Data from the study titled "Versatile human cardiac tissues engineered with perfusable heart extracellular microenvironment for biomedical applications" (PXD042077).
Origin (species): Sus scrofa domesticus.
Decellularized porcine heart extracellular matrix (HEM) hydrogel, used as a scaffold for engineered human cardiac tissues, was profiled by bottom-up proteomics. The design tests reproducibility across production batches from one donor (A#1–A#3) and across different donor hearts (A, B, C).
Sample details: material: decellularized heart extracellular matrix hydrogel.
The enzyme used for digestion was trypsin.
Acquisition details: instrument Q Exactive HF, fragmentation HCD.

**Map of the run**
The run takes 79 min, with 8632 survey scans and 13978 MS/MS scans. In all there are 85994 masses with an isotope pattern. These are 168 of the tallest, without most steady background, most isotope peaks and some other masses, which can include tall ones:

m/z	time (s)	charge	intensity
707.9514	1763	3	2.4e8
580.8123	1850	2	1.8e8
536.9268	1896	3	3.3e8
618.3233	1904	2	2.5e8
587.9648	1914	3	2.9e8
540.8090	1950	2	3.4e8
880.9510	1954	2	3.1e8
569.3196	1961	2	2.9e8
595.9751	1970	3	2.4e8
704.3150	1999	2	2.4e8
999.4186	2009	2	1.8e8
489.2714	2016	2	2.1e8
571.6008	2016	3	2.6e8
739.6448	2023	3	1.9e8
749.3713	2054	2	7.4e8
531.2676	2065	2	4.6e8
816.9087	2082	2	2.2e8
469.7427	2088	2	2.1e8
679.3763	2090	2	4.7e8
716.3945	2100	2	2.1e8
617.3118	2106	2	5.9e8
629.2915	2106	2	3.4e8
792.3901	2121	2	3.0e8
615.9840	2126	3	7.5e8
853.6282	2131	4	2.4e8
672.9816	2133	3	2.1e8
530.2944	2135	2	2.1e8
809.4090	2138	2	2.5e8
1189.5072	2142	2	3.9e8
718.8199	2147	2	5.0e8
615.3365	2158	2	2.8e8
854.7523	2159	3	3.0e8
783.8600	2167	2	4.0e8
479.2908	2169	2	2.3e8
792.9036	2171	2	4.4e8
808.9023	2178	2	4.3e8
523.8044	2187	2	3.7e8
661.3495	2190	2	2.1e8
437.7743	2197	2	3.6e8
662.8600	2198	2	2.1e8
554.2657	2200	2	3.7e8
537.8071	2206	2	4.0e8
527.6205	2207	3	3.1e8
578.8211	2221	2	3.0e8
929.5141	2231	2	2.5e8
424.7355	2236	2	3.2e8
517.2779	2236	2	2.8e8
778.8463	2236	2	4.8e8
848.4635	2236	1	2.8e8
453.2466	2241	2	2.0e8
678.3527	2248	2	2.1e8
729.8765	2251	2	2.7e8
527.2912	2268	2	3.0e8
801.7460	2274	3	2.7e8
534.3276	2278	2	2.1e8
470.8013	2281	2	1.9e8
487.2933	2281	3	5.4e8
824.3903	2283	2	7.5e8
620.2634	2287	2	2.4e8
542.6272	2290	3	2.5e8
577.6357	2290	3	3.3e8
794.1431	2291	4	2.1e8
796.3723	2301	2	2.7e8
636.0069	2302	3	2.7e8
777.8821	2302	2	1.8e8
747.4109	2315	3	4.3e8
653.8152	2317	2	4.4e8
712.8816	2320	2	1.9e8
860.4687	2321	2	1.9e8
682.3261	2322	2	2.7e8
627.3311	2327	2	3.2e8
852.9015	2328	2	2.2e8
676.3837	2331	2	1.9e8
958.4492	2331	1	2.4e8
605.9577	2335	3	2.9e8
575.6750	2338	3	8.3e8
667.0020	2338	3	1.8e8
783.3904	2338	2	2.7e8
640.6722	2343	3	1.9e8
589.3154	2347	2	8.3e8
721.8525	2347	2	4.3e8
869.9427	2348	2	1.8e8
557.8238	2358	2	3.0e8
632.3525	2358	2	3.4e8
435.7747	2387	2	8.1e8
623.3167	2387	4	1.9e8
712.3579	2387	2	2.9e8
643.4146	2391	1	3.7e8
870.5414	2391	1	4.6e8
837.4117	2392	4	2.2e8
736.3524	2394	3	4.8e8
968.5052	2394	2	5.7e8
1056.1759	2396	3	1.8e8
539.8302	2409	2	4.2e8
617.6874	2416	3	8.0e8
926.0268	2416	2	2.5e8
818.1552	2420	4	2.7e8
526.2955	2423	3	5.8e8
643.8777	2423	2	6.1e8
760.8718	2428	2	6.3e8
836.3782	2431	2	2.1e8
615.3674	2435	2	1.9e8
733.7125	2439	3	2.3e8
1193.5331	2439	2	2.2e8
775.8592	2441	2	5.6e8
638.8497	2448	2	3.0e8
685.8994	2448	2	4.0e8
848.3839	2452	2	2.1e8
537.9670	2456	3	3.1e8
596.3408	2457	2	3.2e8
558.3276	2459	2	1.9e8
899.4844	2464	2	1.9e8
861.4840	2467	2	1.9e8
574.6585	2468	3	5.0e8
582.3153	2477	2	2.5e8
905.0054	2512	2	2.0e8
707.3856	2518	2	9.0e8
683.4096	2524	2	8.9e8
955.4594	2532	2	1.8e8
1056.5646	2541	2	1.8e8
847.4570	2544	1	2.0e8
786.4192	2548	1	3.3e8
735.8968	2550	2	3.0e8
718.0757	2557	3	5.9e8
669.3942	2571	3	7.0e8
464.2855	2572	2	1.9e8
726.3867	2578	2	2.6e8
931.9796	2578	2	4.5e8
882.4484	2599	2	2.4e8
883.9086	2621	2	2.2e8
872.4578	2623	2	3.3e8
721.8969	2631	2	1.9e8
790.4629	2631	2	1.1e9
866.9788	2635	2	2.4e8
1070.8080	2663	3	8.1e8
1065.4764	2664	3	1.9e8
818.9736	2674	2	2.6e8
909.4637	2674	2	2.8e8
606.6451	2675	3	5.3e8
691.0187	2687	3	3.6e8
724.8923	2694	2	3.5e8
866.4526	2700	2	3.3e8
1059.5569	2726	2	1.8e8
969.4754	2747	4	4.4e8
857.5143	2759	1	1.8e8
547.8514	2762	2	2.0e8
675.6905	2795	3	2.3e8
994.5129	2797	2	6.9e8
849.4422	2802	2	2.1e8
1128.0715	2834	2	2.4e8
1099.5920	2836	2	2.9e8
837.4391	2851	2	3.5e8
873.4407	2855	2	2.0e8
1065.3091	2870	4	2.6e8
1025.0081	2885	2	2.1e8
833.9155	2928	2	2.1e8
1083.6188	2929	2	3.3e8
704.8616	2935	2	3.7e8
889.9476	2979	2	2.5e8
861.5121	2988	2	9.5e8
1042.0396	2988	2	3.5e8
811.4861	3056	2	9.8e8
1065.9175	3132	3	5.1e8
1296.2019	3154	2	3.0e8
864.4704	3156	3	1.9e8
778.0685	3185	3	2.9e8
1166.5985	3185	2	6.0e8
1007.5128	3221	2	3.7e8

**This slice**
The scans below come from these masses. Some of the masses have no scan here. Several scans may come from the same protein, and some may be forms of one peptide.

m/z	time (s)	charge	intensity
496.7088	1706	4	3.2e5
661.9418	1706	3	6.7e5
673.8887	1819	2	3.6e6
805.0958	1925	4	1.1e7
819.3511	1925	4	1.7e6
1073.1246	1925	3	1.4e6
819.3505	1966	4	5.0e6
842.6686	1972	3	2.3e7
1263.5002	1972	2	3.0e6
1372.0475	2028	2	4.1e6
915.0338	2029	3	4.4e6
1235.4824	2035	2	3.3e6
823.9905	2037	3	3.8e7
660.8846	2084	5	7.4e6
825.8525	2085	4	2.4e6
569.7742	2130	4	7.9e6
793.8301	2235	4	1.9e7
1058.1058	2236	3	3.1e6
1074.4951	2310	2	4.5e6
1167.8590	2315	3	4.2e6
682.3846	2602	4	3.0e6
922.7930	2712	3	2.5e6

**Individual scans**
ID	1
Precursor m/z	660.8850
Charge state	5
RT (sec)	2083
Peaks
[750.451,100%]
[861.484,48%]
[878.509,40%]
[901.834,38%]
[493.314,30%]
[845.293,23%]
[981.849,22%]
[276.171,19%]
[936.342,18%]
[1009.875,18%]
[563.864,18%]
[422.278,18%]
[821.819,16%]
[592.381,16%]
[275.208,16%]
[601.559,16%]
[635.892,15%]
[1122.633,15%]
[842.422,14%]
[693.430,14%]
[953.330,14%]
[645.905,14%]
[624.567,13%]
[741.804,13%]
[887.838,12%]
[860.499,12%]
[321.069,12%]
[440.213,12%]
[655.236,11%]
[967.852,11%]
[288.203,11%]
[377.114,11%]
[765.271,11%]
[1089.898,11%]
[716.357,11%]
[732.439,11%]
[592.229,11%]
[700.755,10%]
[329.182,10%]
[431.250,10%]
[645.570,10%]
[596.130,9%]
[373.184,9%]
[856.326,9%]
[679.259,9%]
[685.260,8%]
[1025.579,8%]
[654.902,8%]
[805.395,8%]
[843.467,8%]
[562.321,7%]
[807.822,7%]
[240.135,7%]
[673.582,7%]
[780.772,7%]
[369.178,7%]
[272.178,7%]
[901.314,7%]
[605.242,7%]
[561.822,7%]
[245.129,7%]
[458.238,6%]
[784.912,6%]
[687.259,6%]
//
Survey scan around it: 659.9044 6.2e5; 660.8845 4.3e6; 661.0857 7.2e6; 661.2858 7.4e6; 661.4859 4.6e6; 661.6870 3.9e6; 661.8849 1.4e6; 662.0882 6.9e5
Peaks accounted for: 275.21 y2, 422.28 y3, 493.31 y4, 592.38 y5, 693.43 y6, 750.45 y7, 878.51 y8, 1025.58 y9, 1122.63 y10, 561.82 y10^2, 377.11 b3, 953.33 b16^2, 635.89 b16^3, 1009.88 b17^2, 673.58 b17^3, 1089.90 b18^2, 732.44 y7-H2O, 860.50 y8-H2O, 861.48 y8-NH3, 431.25 y8-NH3^2, 245.13 int PF, 276.17 int FK, 321.07 int C(cam)C(cam), 329.18 int GTVA, 596.13 int C(cam)C(cam)C(cam)D, 562.32 y10^2 M+1
Candidates:
* SEC(cam)C(cam)C(cam)DGGRGWGPHC(cam)EIC(cam)PFQGTVAFKK [probable, 90%]
Source protein: Fibrillin-1 (FBN1, Q9TV36)

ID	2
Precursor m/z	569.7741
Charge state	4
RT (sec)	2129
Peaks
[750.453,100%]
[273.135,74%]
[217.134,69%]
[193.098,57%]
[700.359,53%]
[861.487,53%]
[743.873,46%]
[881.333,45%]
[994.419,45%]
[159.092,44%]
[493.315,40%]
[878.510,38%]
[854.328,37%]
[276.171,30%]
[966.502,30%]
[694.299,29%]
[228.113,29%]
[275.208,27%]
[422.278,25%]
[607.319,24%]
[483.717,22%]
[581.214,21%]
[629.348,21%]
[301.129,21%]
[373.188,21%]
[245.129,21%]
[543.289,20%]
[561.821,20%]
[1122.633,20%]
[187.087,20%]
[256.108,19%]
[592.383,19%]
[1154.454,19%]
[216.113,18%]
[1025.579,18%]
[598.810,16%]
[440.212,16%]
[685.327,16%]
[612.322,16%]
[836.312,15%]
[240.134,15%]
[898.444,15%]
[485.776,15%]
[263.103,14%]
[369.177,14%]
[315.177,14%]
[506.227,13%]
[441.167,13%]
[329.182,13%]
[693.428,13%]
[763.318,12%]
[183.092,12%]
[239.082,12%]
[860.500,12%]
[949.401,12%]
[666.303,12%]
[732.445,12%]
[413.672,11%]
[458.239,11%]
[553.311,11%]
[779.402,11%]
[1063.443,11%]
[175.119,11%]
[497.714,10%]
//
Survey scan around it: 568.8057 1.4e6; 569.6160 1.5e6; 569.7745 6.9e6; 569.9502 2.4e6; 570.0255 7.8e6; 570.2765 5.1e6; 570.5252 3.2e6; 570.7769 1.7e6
Relative to scan 1, this peptide measures about 1024.32 Da lighter. Recurring here: scan 1's y4, y5, y6, y7, y8, y9, y10 and y10^2. Shifted by that mass, divided by the ion's charge: scan 1's b16^2 to 441.17 (b7^2 here), b17^2 to 497.71 (b8^2 here).
Peaks accounted for: 275.21 y2, 422.28 y3, 493.32 y4, 592.38 y5, 693.43 y6, 750.45 y7, 878.51 y8, 1025.58 y9, 1122.63 y10, 561.82 y10^2, 301.13 b2, 881.33 b7, 441.17 b7^2, 994.42 b8, 497.71 b8^2, 1154.45 b9, 732.45 y7-H2O, 860.50 y8-H2O, 861.49 y8-NH3, 553.31 y10-NH3^2, 273.14 a2, 217.13 int PF-CO, 245.13 int PF, 276.17 int FK, 329.18 int GTVA, 373.19 int PFQ, 159.09 Imm-W
Candidates:
* (cam)-GWGPHC(cam)EIC(cam)PFQGTVAFKK [uncertain, 55%]
* GWGPH(cam)C(cam)EIC(cam)PFQGTVAFKK [outside chance, 10%]
The site of the modification is ambiguous.
Source protein: Fibrillin-1 (FBN1, Q9TV36), if the peptide is right

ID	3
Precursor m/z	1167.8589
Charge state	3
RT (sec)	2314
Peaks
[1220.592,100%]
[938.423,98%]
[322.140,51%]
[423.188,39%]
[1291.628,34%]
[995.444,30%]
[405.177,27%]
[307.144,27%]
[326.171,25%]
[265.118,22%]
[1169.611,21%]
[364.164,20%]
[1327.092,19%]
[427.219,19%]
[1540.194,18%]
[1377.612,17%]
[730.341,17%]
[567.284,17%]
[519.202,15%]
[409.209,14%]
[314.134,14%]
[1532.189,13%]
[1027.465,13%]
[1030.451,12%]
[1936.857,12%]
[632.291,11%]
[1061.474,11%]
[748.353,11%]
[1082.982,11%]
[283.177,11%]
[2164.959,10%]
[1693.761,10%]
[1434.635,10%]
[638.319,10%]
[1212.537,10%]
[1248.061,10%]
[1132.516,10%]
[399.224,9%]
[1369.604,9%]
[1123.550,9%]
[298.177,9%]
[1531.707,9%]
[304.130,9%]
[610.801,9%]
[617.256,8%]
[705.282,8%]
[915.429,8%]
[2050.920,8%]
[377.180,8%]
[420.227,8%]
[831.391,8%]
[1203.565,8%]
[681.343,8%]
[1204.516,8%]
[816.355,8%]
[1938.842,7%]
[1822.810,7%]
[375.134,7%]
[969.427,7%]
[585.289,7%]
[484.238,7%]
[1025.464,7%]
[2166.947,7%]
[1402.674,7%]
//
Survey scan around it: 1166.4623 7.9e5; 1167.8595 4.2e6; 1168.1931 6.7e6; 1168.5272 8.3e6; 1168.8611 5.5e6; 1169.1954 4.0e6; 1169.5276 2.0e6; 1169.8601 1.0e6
Peaks accounted for: 307.14 y2, 420.23 y3, 681.34 y5, 938.42 y7, 1123.55 y8, 1220.59 y9, 610.80 y9^2, 1291.63 y10, 1693.76 y13, 1822.81 y14, 1936.86 y15, 1025.46 y16^2, 2164.96 y17, 1082.98 y17^2, 1132.52 y18^2, 1212.54 y19^2, 1248.06 y20^2, 1327.09 y22^2, 1377.61 y23^2, 1540.19 y26^2, 322.14 b3, 423.19 b4, 748.35 b7, 1203.57 y9-NH3, 1402.67 y11-NH3, 304.13 b3-H2O, 405.18 b4-H2O, 617.26 b6-H2O, 730.34 b7-H2O, 831.39 b8-H2O, 1434.64 b14-H2O, 265.12 int YT, 283.18 int PK(cam), 314.13 int TPD, 326.17 int PDI, 375.13 int C(cam)VD, 427.22 int TPDI, 484.24 int PDITG, 519.20 int PC(cam)NF, 585.29 int PDITGT, 632.29 int PC(cam)NFI
Candidates:
* TGYTPDITGTAC(cam)VDLNEC(cam)NQAPK(cam)PC(cam)NFIC(cam)K [favoured, 75%]
Source protein: Fibrillin-1 (FBN1, Q9TV36), if the peptide is right

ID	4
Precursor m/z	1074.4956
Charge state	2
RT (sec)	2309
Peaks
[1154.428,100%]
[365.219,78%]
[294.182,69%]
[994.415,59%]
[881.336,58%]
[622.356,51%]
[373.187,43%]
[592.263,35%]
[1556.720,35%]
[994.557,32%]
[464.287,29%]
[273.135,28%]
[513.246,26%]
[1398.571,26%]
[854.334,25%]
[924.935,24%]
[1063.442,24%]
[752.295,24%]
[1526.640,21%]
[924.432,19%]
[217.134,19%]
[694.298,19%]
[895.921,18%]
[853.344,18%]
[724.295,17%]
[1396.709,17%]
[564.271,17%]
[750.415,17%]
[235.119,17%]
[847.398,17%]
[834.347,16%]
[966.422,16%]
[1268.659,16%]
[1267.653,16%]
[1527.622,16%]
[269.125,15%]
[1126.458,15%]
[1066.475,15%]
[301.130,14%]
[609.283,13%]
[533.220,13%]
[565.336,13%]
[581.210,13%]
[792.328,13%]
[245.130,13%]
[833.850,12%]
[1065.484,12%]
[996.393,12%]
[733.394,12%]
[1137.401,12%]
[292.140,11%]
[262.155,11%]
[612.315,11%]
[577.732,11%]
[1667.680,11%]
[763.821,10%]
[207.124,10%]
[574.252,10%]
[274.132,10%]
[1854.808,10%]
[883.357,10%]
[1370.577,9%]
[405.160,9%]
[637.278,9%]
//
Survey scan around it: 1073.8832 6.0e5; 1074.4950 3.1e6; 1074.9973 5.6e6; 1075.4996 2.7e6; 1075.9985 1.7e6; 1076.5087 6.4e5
Peaks accounted for: 294.18 y2, 365.22 y3, 464.29 y4, 565.34 y5, 622.36 y6, 750.42 y7, 1267.65 y11, 1556.72 y13, 847.40 y14^2, 895.92 y15^2, 924.43 y16^2, 301.13 b2, 592.26 b5, 752.30 b6, 881.34 b7, 994.42 b8, 577.73 b9^2, 1398.57 b11, 1526.64 b12, 763.82 b12^2, 792.33 b13^2, 1854.81 b16, 733.39 y7-NH3, 574.25 b5-H2O, 1667.68 b14-NH3, 833.85 b14-H2O^2, 834.35 b14-NH3^2, 273.14 a2, 564.27 a5, 724.30 a6, 853.34 a7, 966.42 a8, 1370.58 a11, 1065.48 p-H2O^2, 207.12 int PH-CO, 217.13 int PF-CO, 235.12 int PH, 245.13 int PF, 292.14 int GPH, 373.19 int PFQ, 405.16 int C(cam)PF, 533.22 int C(cam)PFQ, 637.28 int PHC(cam)EI, 924.94 y16^2 M+1, 1268.66 y11 M+1
Candidates:
* (cam)-GWGPHC(cam)EIC(cam)PFQGTVAFK [uncertain, 45%]
Source protein: Fibrillin-1 (FBN1, Q9TV36), if the peptide is right

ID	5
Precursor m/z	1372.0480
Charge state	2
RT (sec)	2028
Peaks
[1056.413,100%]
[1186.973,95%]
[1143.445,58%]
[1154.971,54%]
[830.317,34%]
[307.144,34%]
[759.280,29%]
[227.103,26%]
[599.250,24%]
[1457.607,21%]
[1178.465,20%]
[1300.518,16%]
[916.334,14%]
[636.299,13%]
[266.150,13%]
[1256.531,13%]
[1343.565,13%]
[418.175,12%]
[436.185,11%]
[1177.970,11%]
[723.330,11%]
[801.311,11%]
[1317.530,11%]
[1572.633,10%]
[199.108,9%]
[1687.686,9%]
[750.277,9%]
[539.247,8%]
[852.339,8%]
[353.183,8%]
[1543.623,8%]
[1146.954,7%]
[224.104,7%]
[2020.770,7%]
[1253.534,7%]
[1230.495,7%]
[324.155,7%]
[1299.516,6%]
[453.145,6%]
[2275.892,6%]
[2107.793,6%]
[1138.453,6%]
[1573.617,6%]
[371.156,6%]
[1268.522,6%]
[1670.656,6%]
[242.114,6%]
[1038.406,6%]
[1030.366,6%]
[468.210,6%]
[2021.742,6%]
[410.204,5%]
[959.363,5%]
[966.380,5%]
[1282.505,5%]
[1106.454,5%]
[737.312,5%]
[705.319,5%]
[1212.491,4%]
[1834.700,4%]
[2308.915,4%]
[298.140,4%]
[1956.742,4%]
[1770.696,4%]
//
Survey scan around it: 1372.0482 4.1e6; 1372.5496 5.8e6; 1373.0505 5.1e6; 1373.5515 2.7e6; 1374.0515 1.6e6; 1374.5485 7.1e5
Peaks accounted for: 307.14 y2, 436.19 y3, 599.25 y4, 759.28 y5, 830.32 y6, 959.36 y7, 1143.45 y9, 1256.53 y10, 1343.57 y11, 1457.61 y12, 1572.63 y13, 1834.70 y15, 2020.77 y17, 2107.79 y18, 2275.89 y20, 1138.45 y20^2, 1186.97 y21^2, 242.11 b3, 371.16 b4, 468.21 b5, 636.30 b7, 723.33 b8, 1687.69 b17, 418.18 y3-H2O, 1770.70 y15-CH4SO, 1154.97 y21-CH4SO^2, 1177.97 y21-H2O^2, 1178.47 y21-NH3^2, 224.10 b3-H2O, 705.32 b8-H2O, 1670.66 b17-NH3, 199.11 int PE-CO, 227.10 int PE, 266.15 int PPA, 298.14 int PEA, 324.16 int PEP, 353.18 int PPAS, 410.20 int PPASG, 453.15 int C(cam)YE, 539.25 int PPASGE, 750.28 int PEAC(cam)YE
Candidates:
* GSPEPPASGEM(ox)DDNSLSPEAC(cam)YEC(cam)K [secure, 99%]
Source protein: Fibrillin-1 (FBN1, Q9TV36)

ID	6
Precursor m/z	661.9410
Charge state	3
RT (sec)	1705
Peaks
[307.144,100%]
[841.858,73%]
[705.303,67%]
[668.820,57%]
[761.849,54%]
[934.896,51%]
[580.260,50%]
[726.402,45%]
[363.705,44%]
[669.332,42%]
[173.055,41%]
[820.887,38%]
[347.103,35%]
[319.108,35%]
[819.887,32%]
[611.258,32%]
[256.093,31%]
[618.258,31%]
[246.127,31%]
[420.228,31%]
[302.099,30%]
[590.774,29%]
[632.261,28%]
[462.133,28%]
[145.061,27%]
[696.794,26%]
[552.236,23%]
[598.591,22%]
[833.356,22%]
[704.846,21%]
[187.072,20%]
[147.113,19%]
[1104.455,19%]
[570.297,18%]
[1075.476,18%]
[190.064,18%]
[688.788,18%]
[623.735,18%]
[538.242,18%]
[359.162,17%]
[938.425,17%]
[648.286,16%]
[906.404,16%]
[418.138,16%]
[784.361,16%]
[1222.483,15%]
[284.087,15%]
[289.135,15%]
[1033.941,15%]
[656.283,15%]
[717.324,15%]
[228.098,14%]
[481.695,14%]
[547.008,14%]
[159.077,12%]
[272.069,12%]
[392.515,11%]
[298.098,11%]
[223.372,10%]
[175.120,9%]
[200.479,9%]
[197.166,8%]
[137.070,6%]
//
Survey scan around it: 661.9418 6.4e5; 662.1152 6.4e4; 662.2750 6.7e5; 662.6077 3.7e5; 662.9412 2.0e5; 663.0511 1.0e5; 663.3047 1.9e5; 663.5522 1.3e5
Peaks accounted for: 147.11 y1, 307.14 y2, 420.23 y3, 580.26 y4, 717.32 y5, 359.16 y5^2, 590.77 y9^2, 648.29 y10^2, 705.30 y11^2, 761.85 y12^2, 841.86 y13^2, 934.90 y15^2, 173.06 b2, 302.10 b3, 462.13 b4, 1104.46 b10, 289.14 y2-H2O, 696.79 y11-NH3^2, 833.36 y13-NH3^2, 284.09 b3-H2O, 145.06 a2, 159.08 int GE-CO, 187.07 int GE, 298.10 int HC(cam), 347.10 int GEC(cam)
Candidates:
* N(deam)GEC(cam)INDRGSYHC(cam)IC(cam)K [secure, 99%]
Source protein: Fibrillin-1 (FBN1, Q9TV36)

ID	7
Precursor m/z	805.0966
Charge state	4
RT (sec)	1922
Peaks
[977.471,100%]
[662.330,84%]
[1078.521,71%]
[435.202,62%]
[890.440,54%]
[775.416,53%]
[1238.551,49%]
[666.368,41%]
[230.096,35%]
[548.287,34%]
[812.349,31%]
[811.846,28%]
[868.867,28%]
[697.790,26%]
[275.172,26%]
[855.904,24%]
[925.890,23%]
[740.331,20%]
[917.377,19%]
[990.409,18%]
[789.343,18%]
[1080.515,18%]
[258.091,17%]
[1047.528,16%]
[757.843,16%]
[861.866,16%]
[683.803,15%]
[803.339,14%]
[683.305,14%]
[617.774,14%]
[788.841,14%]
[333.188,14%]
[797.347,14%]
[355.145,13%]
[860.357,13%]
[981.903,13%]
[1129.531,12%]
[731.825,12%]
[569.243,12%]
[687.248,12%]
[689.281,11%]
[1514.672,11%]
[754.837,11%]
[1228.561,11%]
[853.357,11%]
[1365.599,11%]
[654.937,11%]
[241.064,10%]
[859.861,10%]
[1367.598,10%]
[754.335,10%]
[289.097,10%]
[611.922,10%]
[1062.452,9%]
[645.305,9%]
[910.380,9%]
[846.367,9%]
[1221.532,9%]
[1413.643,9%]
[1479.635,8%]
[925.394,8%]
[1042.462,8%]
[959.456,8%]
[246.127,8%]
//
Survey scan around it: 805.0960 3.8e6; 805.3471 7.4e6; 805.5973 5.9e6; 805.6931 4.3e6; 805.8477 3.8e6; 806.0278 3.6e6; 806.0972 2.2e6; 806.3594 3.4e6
Peaks accounted for: 275.17 y3, 435.20 y4, 548.29 y5, 662.33 y6, 775.42 y7, 890.44 y8, 977.47 y9, 1078.52 y10, 1238.55 y11, 1367.60 y12, 258.09 b2, 355.15 b3, 925.39 b8, 1062.45 b9, 617.77 b11^2, 697.79 b12^2, 754.34 b13^2, 811.85 b14^2, 868.87 b15^2, 925.89 b16^2, 990.41 b17^2, 645.31 y6-NH3, 959.46 y9-H2O, 1221.53 y11-NH3, 789.34 y14-H2O^2, 689.28 b12-NH3^2, 803.34 b14-NH3^2, 859.86 b15-H2O^2, 860.36 b15-NH3^2, 917.38 b16-NH3^2, 981.90 b17-NH3^2, 230.10 a2, 289.10 int C(cam)GA, 754.84 b13^2 M+1, 812.35 b14^2 M+1
Candidates:
* C(cam)PPGFTQHHTAC(cam)IDNNEC(cam)TSDINLC(cam)GAK [secure, 99%]
Source protein: Fibrillin-1 (FBN1, Q9TV36)

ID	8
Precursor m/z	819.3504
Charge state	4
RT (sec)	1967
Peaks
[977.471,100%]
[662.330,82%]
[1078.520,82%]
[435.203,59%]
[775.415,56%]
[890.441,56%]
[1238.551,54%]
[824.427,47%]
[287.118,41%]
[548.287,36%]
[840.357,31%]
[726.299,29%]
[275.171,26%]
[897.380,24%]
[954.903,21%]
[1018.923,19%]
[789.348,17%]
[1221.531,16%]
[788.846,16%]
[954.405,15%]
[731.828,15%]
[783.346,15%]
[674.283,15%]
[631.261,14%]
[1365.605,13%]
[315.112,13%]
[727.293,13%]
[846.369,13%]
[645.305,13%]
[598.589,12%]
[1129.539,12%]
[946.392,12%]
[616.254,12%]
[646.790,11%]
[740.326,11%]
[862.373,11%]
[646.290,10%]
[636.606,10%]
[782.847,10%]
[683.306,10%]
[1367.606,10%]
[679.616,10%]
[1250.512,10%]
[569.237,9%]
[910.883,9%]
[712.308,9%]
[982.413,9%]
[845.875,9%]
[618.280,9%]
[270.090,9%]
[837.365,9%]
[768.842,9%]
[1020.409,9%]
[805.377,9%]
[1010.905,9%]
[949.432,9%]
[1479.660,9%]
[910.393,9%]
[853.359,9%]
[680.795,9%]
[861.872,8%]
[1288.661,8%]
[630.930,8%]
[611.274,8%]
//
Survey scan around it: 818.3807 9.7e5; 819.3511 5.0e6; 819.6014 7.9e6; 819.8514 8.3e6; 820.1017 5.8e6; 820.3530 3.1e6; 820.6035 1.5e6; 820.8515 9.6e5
Compared with scan 7, the neutral mass is about 57.02 Da heavier. The peaks in common include that scan's y5, y6, y7, y8, y9, y10, y11 and y12. Moved by the same mass, divided by the ion's charge: that scan's b2 to 315.11, b8 to 982.41, b11^2 to 646.29, b12^2 to 726.30, b13^2 to 782.85.
Peaks accounted for: 275.17 y3, 435.20 y4, 548.29 y5, 662.33 y6, 775.42 y7, 890.44 y8, 977.47 y9, 1078.52 y10, 1238.55 y11, 1367.61 y12, 853.36 y22^3, 315.11 b2, 616.25 b5, 982.41 b8, 646.29 b11^2, 726.30 b12^2, 782.85 b13^2, 840.36 b14^2, 897.38 b15^2, 598.59 b15^3, 954.41 b16^2, 636.61 b16^3, 1018.92 b17^2, 679.62 b17^3, 645.31 y6-NH3, 1221.53 y11-NH3, 611.27 y11-NH3^2, 287.12 a2, 646.79 b11^2 M+1, 783.35 b13^2 M+1, 954.90 b16^2 M+1
Candidates:
* (cam)-C(cam)PPGFTQHHTAC(cam)IDNNEC(cam)TSDINLC(cam)GAK [favoured, 65%]
Source protein: Fibrillin-1 (FBN1, Q9TV36), if the peptide is right

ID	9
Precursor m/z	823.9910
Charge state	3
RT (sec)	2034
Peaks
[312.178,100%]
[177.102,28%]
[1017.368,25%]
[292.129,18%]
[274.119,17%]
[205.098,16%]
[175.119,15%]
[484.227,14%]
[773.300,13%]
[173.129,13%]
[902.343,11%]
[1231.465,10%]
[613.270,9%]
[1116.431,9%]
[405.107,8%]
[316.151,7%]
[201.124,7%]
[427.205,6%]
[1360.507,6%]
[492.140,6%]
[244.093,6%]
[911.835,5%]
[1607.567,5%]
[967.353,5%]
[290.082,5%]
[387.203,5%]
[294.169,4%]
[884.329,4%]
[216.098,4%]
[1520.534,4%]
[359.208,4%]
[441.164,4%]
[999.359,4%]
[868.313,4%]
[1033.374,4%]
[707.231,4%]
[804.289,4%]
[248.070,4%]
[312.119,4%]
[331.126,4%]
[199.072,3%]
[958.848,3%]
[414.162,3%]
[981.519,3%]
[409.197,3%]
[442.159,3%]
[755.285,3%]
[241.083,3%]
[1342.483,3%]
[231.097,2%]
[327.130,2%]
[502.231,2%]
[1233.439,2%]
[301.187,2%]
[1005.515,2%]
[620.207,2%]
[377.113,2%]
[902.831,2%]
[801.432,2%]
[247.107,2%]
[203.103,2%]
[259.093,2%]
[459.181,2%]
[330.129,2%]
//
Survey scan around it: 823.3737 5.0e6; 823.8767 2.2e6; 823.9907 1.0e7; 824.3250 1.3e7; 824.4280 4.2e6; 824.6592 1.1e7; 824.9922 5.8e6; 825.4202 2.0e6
Peaks accounted for: 175.12 y1, 312.18 y2, 427.21 y3, 484.23 y4, 613.27 y5, 773.30 y6, 902.34 y7, 1017.37 y8, 1116.43 y9, 1231.47 y10, 1360.51 y11, 1520.53 y12, 1607.57 y13, 804.29 y13^2, 868.31 y15^2, 911.84 y16^2, 1033.37 y18^2, 205.10 b2, 292.13 b3, 294.17 y2-H2O, 409.20 y3-H2O, 755.29 y6-H2O, 884.33 y7-H2O, 999.36 y8-H2O, 902.83 y16-H2O^2, 967.35 y17-NH3^2, 274.12 b3-H2O, 387.20 b4-H2O, 502.23 b5-H2O, 177.10 a2, 173.13 int SL-CO, 201.12 int SL, 216.10 int QS, 244.09 int DQ, 248.07 int SC(cam), 290.08 int C(cam)E, 316.15 int SLD, 330.13 int DVD, 331.13 int DQS, 377.11 int SC(cam)E, 405.11 int C(cam)ED, 492.14 int SC(cam)ED
Candidates:
* GFSLDQSGASC(cam)EDVDEC(cam)EGN(deam)HR [secure, 99%]
Source protein: Fibrillin-1 (FBN1, Q9TV36)

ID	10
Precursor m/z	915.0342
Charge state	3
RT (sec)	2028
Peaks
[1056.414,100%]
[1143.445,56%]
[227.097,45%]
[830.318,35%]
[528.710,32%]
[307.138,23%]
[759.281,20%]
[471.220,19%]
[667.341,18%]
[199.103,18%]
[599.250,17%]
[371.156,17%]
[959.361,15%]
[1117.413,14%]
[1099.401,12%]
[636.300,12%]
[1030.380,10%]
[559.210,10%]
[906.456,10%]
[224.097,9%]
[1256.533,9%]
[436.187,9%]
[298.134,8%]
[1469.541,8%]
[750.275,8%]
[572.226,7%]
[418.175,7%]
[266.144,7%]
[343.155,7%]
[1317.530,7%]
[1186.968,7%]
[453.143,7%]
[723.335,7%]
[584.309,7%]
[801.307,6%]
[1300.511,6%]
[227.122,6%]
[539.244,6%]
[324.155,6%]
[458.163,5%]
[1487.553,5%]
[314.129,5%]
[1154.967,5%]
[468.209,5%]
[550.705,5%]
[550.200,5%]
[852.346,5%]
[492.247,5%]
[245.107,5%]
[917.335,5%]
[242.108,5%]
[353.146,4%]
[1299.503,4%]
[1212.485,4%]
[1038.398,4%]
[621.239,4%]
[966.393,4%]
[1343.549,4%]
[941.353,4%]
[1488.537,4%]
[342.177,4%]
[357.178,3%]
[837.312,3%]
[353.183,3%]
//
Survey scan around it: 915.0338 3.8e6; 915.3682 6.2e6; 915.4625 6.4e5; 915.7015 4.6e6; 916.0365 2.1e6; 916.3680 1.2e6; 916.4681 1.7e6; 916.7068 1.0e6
Same neutral mass as scan 5, at another charge and at about the same time. Shared peaks include scan 5's y3, y4, y5, y6, y7, y9, y10 and y21^2.
Peaks accounted for: 436.19 y3, 599.25 y4, 759.28 y5, 830.32 y6, 959.36 y7, 528.71 y8^2, 1143.45 y9, 572.23 y9^2, 1256.53 y10, 1186.97 y21^2, 371.16 b4, 468.21 b5, 636.30 b7, 723.34 b8, 1487.55 b15, 418.18 y3-H2O, 941.35 y7-H2O, 1038.40 y8-H2O, 1154.97 y21-CH4SO^2, 353.15 b4-H2O, 1469.54 b15-H2O, 324.16 int PEP, 353.18 int PPAS, 453.14 int C(cam)YE, 492.25 int PEPPA, 539.24 int PPASGE, 621.24 int PEAC(cam)Y, 750.28 int PEAC(cam)YE
Candidates:
* GSPEPPASGEM(ox)DDNSLSPEAC(cam)YEC(cam)K [secure, 99%]
Source protein: Fibrillin-1 (FBN1, Q9TV36)

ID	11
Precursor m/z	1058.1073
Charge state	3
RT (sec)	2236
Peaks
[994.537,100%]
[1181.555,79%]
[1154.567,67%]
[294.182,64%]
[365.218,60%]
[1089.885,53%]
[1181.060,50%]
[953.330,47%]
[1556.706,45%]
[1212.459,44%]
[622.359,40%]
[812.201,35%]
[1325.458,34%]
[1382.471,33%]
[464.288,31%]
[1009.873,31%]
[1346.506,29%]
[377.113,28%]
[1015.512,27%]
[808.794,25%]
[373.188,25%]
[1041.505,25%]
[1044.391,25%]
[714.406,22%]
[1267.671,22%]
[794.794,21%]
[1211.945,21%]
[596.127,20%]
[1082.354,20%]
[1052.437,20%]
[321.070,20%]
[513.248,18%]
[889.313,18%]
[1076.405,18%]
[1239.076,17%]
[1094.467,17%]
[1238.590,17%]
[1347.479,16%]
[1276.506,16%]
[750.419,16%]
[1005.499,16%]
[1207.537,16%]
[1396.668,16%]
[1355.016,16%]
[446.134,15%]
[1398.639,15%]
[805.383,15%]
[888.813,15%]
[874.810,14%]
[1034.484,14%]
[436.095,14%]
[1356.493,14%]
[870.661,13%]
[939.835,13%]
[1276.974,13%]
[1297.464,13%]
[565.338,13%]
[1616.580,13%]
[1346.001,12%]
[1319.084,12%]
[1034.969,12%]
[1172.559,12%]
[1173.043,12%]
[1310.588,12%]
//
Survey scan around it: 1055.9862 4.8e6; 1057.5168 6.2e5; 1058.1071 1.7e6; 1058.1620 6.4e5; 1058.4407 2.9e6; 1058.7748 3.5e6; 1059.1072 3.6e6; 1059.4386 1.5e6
Against scan 1, the neutral mass is about 128.09 Da lighter. Shared peaks include scan 1's b3, b16^2, b17^2 and b18^2. Shifted by that mass: that scan's y3 to 294.18 (y2 here), y4 to 365.22 (y3 here), y5 to 464.29 (y4 here), y6 to 565.34 (y5 here), y7 to 622.36 (y6 here).
Peaks accounted for: 294.18 y2, 365.22 y3, 464.29 y4, 565.34 y5, 622.36 y6, 750.42 y7, 994.54 y9, 1154.57 y10, 1556.71 y13, 1181.06 y21^2, 377.11 b3, 812.20 b6, 1082.35 b9, 1325.46 b11, 1382.47 b12, 1616.58 b14, 808.79 b14^2, 888.81 b15^2, 953.33 b16^2, 1009.87 b17^2, 1089.89 b18^2, 1211.95 b20^2, 1355.02 b23^2, 1172.56 y21-NH3^2, 1346.00 b23-H2O^2, 1346.51 b23-NH3^2, 1052.44 p-NH3^3, 321.07 int C(cam)C(cam), 373.19 int PFQ, 436.10 int C(cam)C(cam)D, 596.13 int C(cam)C(cam)C(cam)D, 889.31 b15^2 M+1, 1181.56 y21^2 M+1
Candidates:
* SEC(cam)C(cam)C(cam)DGGRGWGPHC(cam)EIC(cam)PFQGTVAFK [secure, 99%]
Source protein: Fibrillin-1 (FBN1, Q9TV36)

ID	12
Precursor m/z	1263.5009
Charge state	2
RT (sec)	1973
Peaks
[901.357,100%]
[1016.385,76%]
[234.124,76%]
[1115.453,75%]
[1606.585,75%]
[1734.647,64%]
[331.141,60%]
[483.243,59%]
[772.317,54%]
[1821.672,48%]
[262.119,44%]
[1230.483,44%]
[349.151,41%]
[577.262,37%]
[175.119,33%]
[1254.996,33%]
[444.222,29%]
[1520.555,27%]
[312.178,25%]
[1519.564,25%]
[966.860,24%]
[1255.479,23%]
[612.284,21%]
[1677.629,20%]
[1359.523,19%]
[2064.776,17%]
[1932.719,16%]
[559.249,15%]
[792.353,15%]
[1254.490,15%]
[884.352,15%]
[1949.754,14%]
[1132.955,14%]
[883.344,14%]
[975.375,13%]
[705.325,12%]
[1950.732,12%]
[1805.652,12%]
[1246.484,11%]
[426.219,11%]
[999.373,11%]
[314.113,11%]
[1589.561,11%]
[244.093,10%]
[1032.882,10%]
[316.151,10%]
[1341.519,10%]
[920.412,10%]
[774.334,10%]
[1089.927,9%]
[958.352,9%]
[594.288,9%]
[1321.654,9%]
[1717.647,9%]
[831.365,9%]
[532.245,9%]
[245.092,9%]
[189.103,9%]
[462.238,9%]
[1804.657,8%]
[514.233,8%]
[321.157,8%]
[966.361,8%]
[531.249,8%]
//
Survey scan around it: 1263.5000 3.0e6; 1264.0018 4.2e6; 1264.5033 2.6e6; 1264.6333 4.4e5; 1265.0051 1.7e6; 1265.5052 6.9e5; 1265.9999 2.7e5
Against scan 9, the neutral mass is about 56.04 Da heavier. Shared peaks include that scan's y1 and y2. Shifted by that mass: scan 9's y3 to 483.24 (y4 here).
Peaks accounted for: 175.12 y1, 312.18 y2, 426.22 y3, 483.24 y4, 612.28 y5, 772.32 y6, 901.36 y7, 1016.39 y8, 1115.45 y9, 1230.48 y10, 1359.52 y11, 1519.56 y12, 1606.59 y13, 1677.63 y14, 1734.65 y15, 1821.67 y16, 1949.75 y17, 975.38 y17^2, 2064.78 y18, 1032.88 y18^2, 1132.96 y20^2, 262.12 b2, 349.15 b3, 462.24 b4, 577.26 b5, 705.33 b6, 792.35 b7, 920.41 b9, 883.34 y7-H2O, 999.37 y8-NH3, 1341.52 y11-H2O, 1589.56 y13-NH3, 1804.66 y16-NH3, 1932.72 y17-NH3, 966.36 y17-H2O^2, 966.86 y17-NH3^2, 331.14 b3-H2O, 444.22 b4-H2O, 559.25 b5-H2O, 774.33 b7-H2O, 831.37 b8-H2O, 234.12 a2, 321.16 a3, 1254.49 p-H2O^2, 1255.00 p-NH3^2, 244.09 int DQ, 316.15 int SLD, 884.35 y7-H2O M+1, 1520.56 y12 M+1, 1805.65 y16-NH3 M+1
Candidates:
* (cam)-GFSLDQSGASC(cam)EDVDEC(cam)EGNHR [favoured, 75%]
Source protein: Fibrillin-1 (FBN1, Q9TV36), if the peptide is right

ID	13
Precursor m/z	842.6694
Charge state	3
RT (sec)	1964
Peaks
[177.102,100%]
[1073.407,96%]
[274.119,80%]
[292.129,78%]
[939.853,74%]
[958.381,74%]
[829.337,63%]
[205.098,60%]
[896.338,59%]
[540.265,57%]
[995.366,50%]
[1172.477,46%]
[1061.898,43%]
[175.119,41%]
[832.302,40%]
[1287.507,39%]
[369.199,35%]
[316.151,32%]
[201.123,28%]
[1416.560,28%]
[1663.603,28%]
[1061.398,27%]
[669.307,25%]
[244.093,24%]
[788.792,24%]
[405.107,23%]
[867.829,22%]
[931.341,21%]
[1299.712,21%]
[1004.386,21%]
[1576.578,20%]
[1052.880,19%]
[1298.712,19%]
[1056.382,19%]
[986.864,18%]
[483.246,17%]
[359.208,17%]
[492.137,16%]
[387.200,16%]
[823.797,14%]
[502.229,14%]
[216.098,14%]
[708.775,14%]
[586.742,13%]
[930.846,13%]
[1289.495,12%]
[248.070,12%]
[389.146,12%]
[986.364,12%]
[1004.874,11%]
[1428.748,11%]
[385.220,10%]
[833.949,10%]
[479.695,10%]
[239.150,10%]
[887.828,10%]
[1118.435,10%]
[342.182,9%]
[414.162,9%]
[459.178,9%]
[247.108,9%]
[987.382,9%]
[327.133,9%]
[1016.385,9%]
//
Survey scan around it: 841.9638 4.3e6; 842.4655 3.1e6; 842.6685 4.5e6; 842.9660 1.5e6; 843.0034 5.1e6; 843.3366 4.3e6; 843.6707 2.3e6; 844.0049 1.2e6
Against scan 9, this peptide measures about 56.04 Da heavier. Recurring here: scan 9's b2, b3 and y1. Shifted by that mass: that scan's y3 to 483.25, y4 to 540.27, y5 to 669.31, y6 to 829.34, y7 to 958.38.
Peaks accounted for: 175.12 y1, 369.20 y2, 483.25 y3, 540.27 y4, 669.31 y5, 829.34 y6, 958.38 y7, 479.70 y7^2, 1073.41 y8, 1172.48 y9, 586.74 y9^2, 1287.51 y10, 708.78 y11^2, 1576.58 y12, 788.79 y12^2, 1663.60 y13, 832.30 y13^2, 867.83 y14^2, 896.34 y15^2, 939.85 y16^2, 1061.40 y18^2, 205.10 b2, 292.13 b3, 1056.38 y8-NH3, 823.80 y13-NH3^2, 887.83 y15-NH3^2, 930.85 y16-H2O^2, 931.34 y16-NH3^2, 995.37 y17-NH3^2, 1052.88 y18-NH3^2, 274.12 b3-H2O, 387.20 b4-H2O, 502.23 b5-H2O, 177.10 a2, 201.12 int SL, 216.10 int QS, 244.09 int DQ, 248.07 int SC(cam), 316.15 int SLD, 405.11 int C(cam)ED, 492.14 int SC(cam)ED, 1061.90 y18^2 M+1
Candidates:
* GFSLDQSGASC(cam)EDVDEC(cam)EGNH(cam)R [probable, 90%]
Source protein: Fibrillin-1 (FBN1, Q9TV36)

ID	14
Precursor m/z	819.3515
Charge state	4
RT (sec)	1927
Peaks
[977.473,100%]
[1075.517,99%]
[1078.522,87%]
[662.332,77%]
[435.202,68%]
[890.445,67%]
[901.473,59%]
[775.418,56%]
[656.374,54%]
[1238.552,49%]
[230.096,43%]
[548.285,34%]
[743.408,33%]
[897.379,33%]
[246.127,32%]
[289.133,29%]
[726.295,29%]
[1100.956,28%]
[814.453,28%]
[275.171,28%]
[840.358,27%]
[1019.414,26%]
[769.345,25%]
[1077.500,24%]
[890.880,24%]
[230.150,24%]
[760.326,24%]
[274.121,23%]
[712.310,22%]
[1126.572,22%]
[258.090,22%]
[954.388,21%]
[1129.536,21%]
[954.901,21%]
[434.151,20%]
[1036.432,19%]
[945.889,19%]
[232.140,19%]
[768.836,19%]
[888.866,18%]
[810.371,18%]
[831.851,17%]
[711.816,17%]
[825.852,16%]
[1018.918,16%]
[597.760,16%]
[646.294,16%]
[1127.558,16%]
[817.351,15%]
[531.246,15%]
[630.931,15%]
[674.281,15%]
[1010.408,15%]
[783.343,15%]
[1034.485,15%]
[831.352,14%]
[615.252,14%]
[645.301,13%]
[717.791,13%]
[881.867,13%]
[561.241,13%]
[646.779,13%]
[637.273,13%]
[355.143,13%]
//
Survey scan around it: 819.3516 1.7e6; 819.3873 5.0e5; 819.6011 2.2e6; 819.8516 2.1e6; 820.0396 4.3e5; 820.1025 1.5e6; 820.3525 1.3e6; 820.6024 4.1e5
Peaks accounted for: 275.17 y3, 435.20 y4, 548.29 y5, 662.33 y6, 775.42 y7, 890.45 y8, 977.47 y9, 1078.52 y10, 1238.55 y11, 258.09 b2, 355.14 b3, 646.29 b11^2, 726.30 b12^2, 840.36 b14^2, 897.38 b15^2, 954.39 b16^2, 1018.92 b17^2, 645.30 y6-NH3, 531.25 y10-NH3^2, 1019.41 y18-NH3^2, 637.27 b11-H2O^2, 717.79 b12-NH3^2, 831.35 b14-H2O^2, 831.85 b14-NH3^2, 888.87 b15-NH3^2, 945.89 b16-NH3^2, 1010.41 b17-NH3^2, 230.10 a2, 246.13 int C(cam)I-CO, 274.12 int C(cam)I
Candidates:
* C(cam)PPGFTQH(cam)HTAC(cam)IDNNEC(cam)TSDINLC(cam)GAK [outside chance, 35%]
* C(cam)PPGFTQHH(cam)TAC(cam)IDNNEC(cam)TSDINLC(cam)GAK [outside chance, 35%]
The site of the modification is ambiguous.
Source protein: Fibrillin-1 (FBN1, Q9TV36), if the peptide is right

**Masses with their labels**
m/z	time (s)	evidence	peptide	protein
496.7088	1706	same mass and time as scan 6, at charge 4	N(deam)GEC(cam)INDRGSYHC(cam)IC(cam)K	FBN1
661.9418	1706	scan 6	N(deam)GEC(cam)INDRGSYHC(cam)IC(cam)K	FBN1
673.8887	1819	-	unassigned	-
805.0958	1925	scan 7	C(cam)PPGFTQHHTAC(cam)IDNNEC(cam)TSDINLC(cam)GAK	FBN1
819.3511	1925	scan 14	C(cam)PPGFTQH(cam)HTAC(cam)IDNNEC(cam)TSDINLC(cam)GAK (only a guess)	FBN1, if the peptide is right
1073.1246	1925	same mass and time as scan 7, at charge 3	C(cam)PPGFTQHHTAC(cam)IDNNEC(cam)TSDINLC(cam)GAK	FBN1
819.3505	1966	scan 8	(cam)-C(cam)PPGFTQHHTAC(cam)IDNNEC(cam)TSDINLC(cam)GAK (uncertain)	FBN1, if the peptide is right
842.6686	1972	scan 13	GFSLDQSGASC(cam)EDVDEC(cam)EGNH(cam)R	FBN1
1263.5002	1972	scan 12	(cam)-GFSLDQSGASC(cam)EDVDEC(cam)EGNHR (uncertain)	FBN1, if the peptide is right
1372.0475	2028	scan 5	GSPEPPASGEM(ox)DDNSLSPEAC(cam)YEC(cam)K	FBN1
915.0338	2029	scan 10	GSPEPPASGEM(ox)DDNSLSPEAC(cam)YEC(cam)K	FBN1
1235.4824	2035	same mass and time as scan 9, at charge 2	GFSLDQSGASC(cam)EDVDEC(cam)EGN(deam)HR	FBN1
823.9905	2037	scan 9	GFSLDQSGASC(cam)EDVDEC(cam)EGN(deam)HR	FBN1
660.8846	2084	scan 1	SEC(cam)C(cam)C(cam)DGGRGWGPHC(cam)EIC(cam)PFQGTVAFKK	FBN1
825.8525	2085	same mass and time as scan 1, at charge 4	SEC(cam)C(cam)C(cam)DGGRGWGPHC(cam)EIC(cam)PFQGTVAFKK	FBN1
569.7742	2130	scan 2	(cam)-GWGPHC(cam)EIC(cam)PFQGTVAFKK (uncertain)	FBN1, if the peptide is right
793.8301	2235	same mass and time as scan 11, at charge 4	SEC(cam)C(cam)C(cam)DGGRGWGPHC(cam)EIC(cam)PFQGTVAFK	FBN1
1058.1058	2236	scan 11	SEC(cam)C(cam)C(cam)DGGRGWGPHC(cam)EIC(cam)PFQGTVAFK	FBN1
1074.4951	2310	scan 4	(cam)-GWGPHC(cam)EIC(cam)PFQGTVAFK (only a guess)	FBN1, if the peptide is right
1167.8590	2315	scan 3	TGYTPDITGTAC(cam)VDLNEC(cam)NQAPK(cam)PC(cam)NFIC(cam)K (uncertain)	FBN1, if the peptide is right
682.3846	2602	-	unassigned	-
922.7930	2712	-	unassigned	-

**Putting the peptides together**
- Scans 1, 5, 6, 7, 9, 10, 11 and 13: 6 peptides of Fibrillin-1 (FBN1, Q9TV36). These scans cover residues 2361-2388, 2415-2430, 2511-2538, 2555-2576 and 2695-2719 of its 2871 residues. Scans 2, 3, 4, 8, 12 and 14 may belong here too.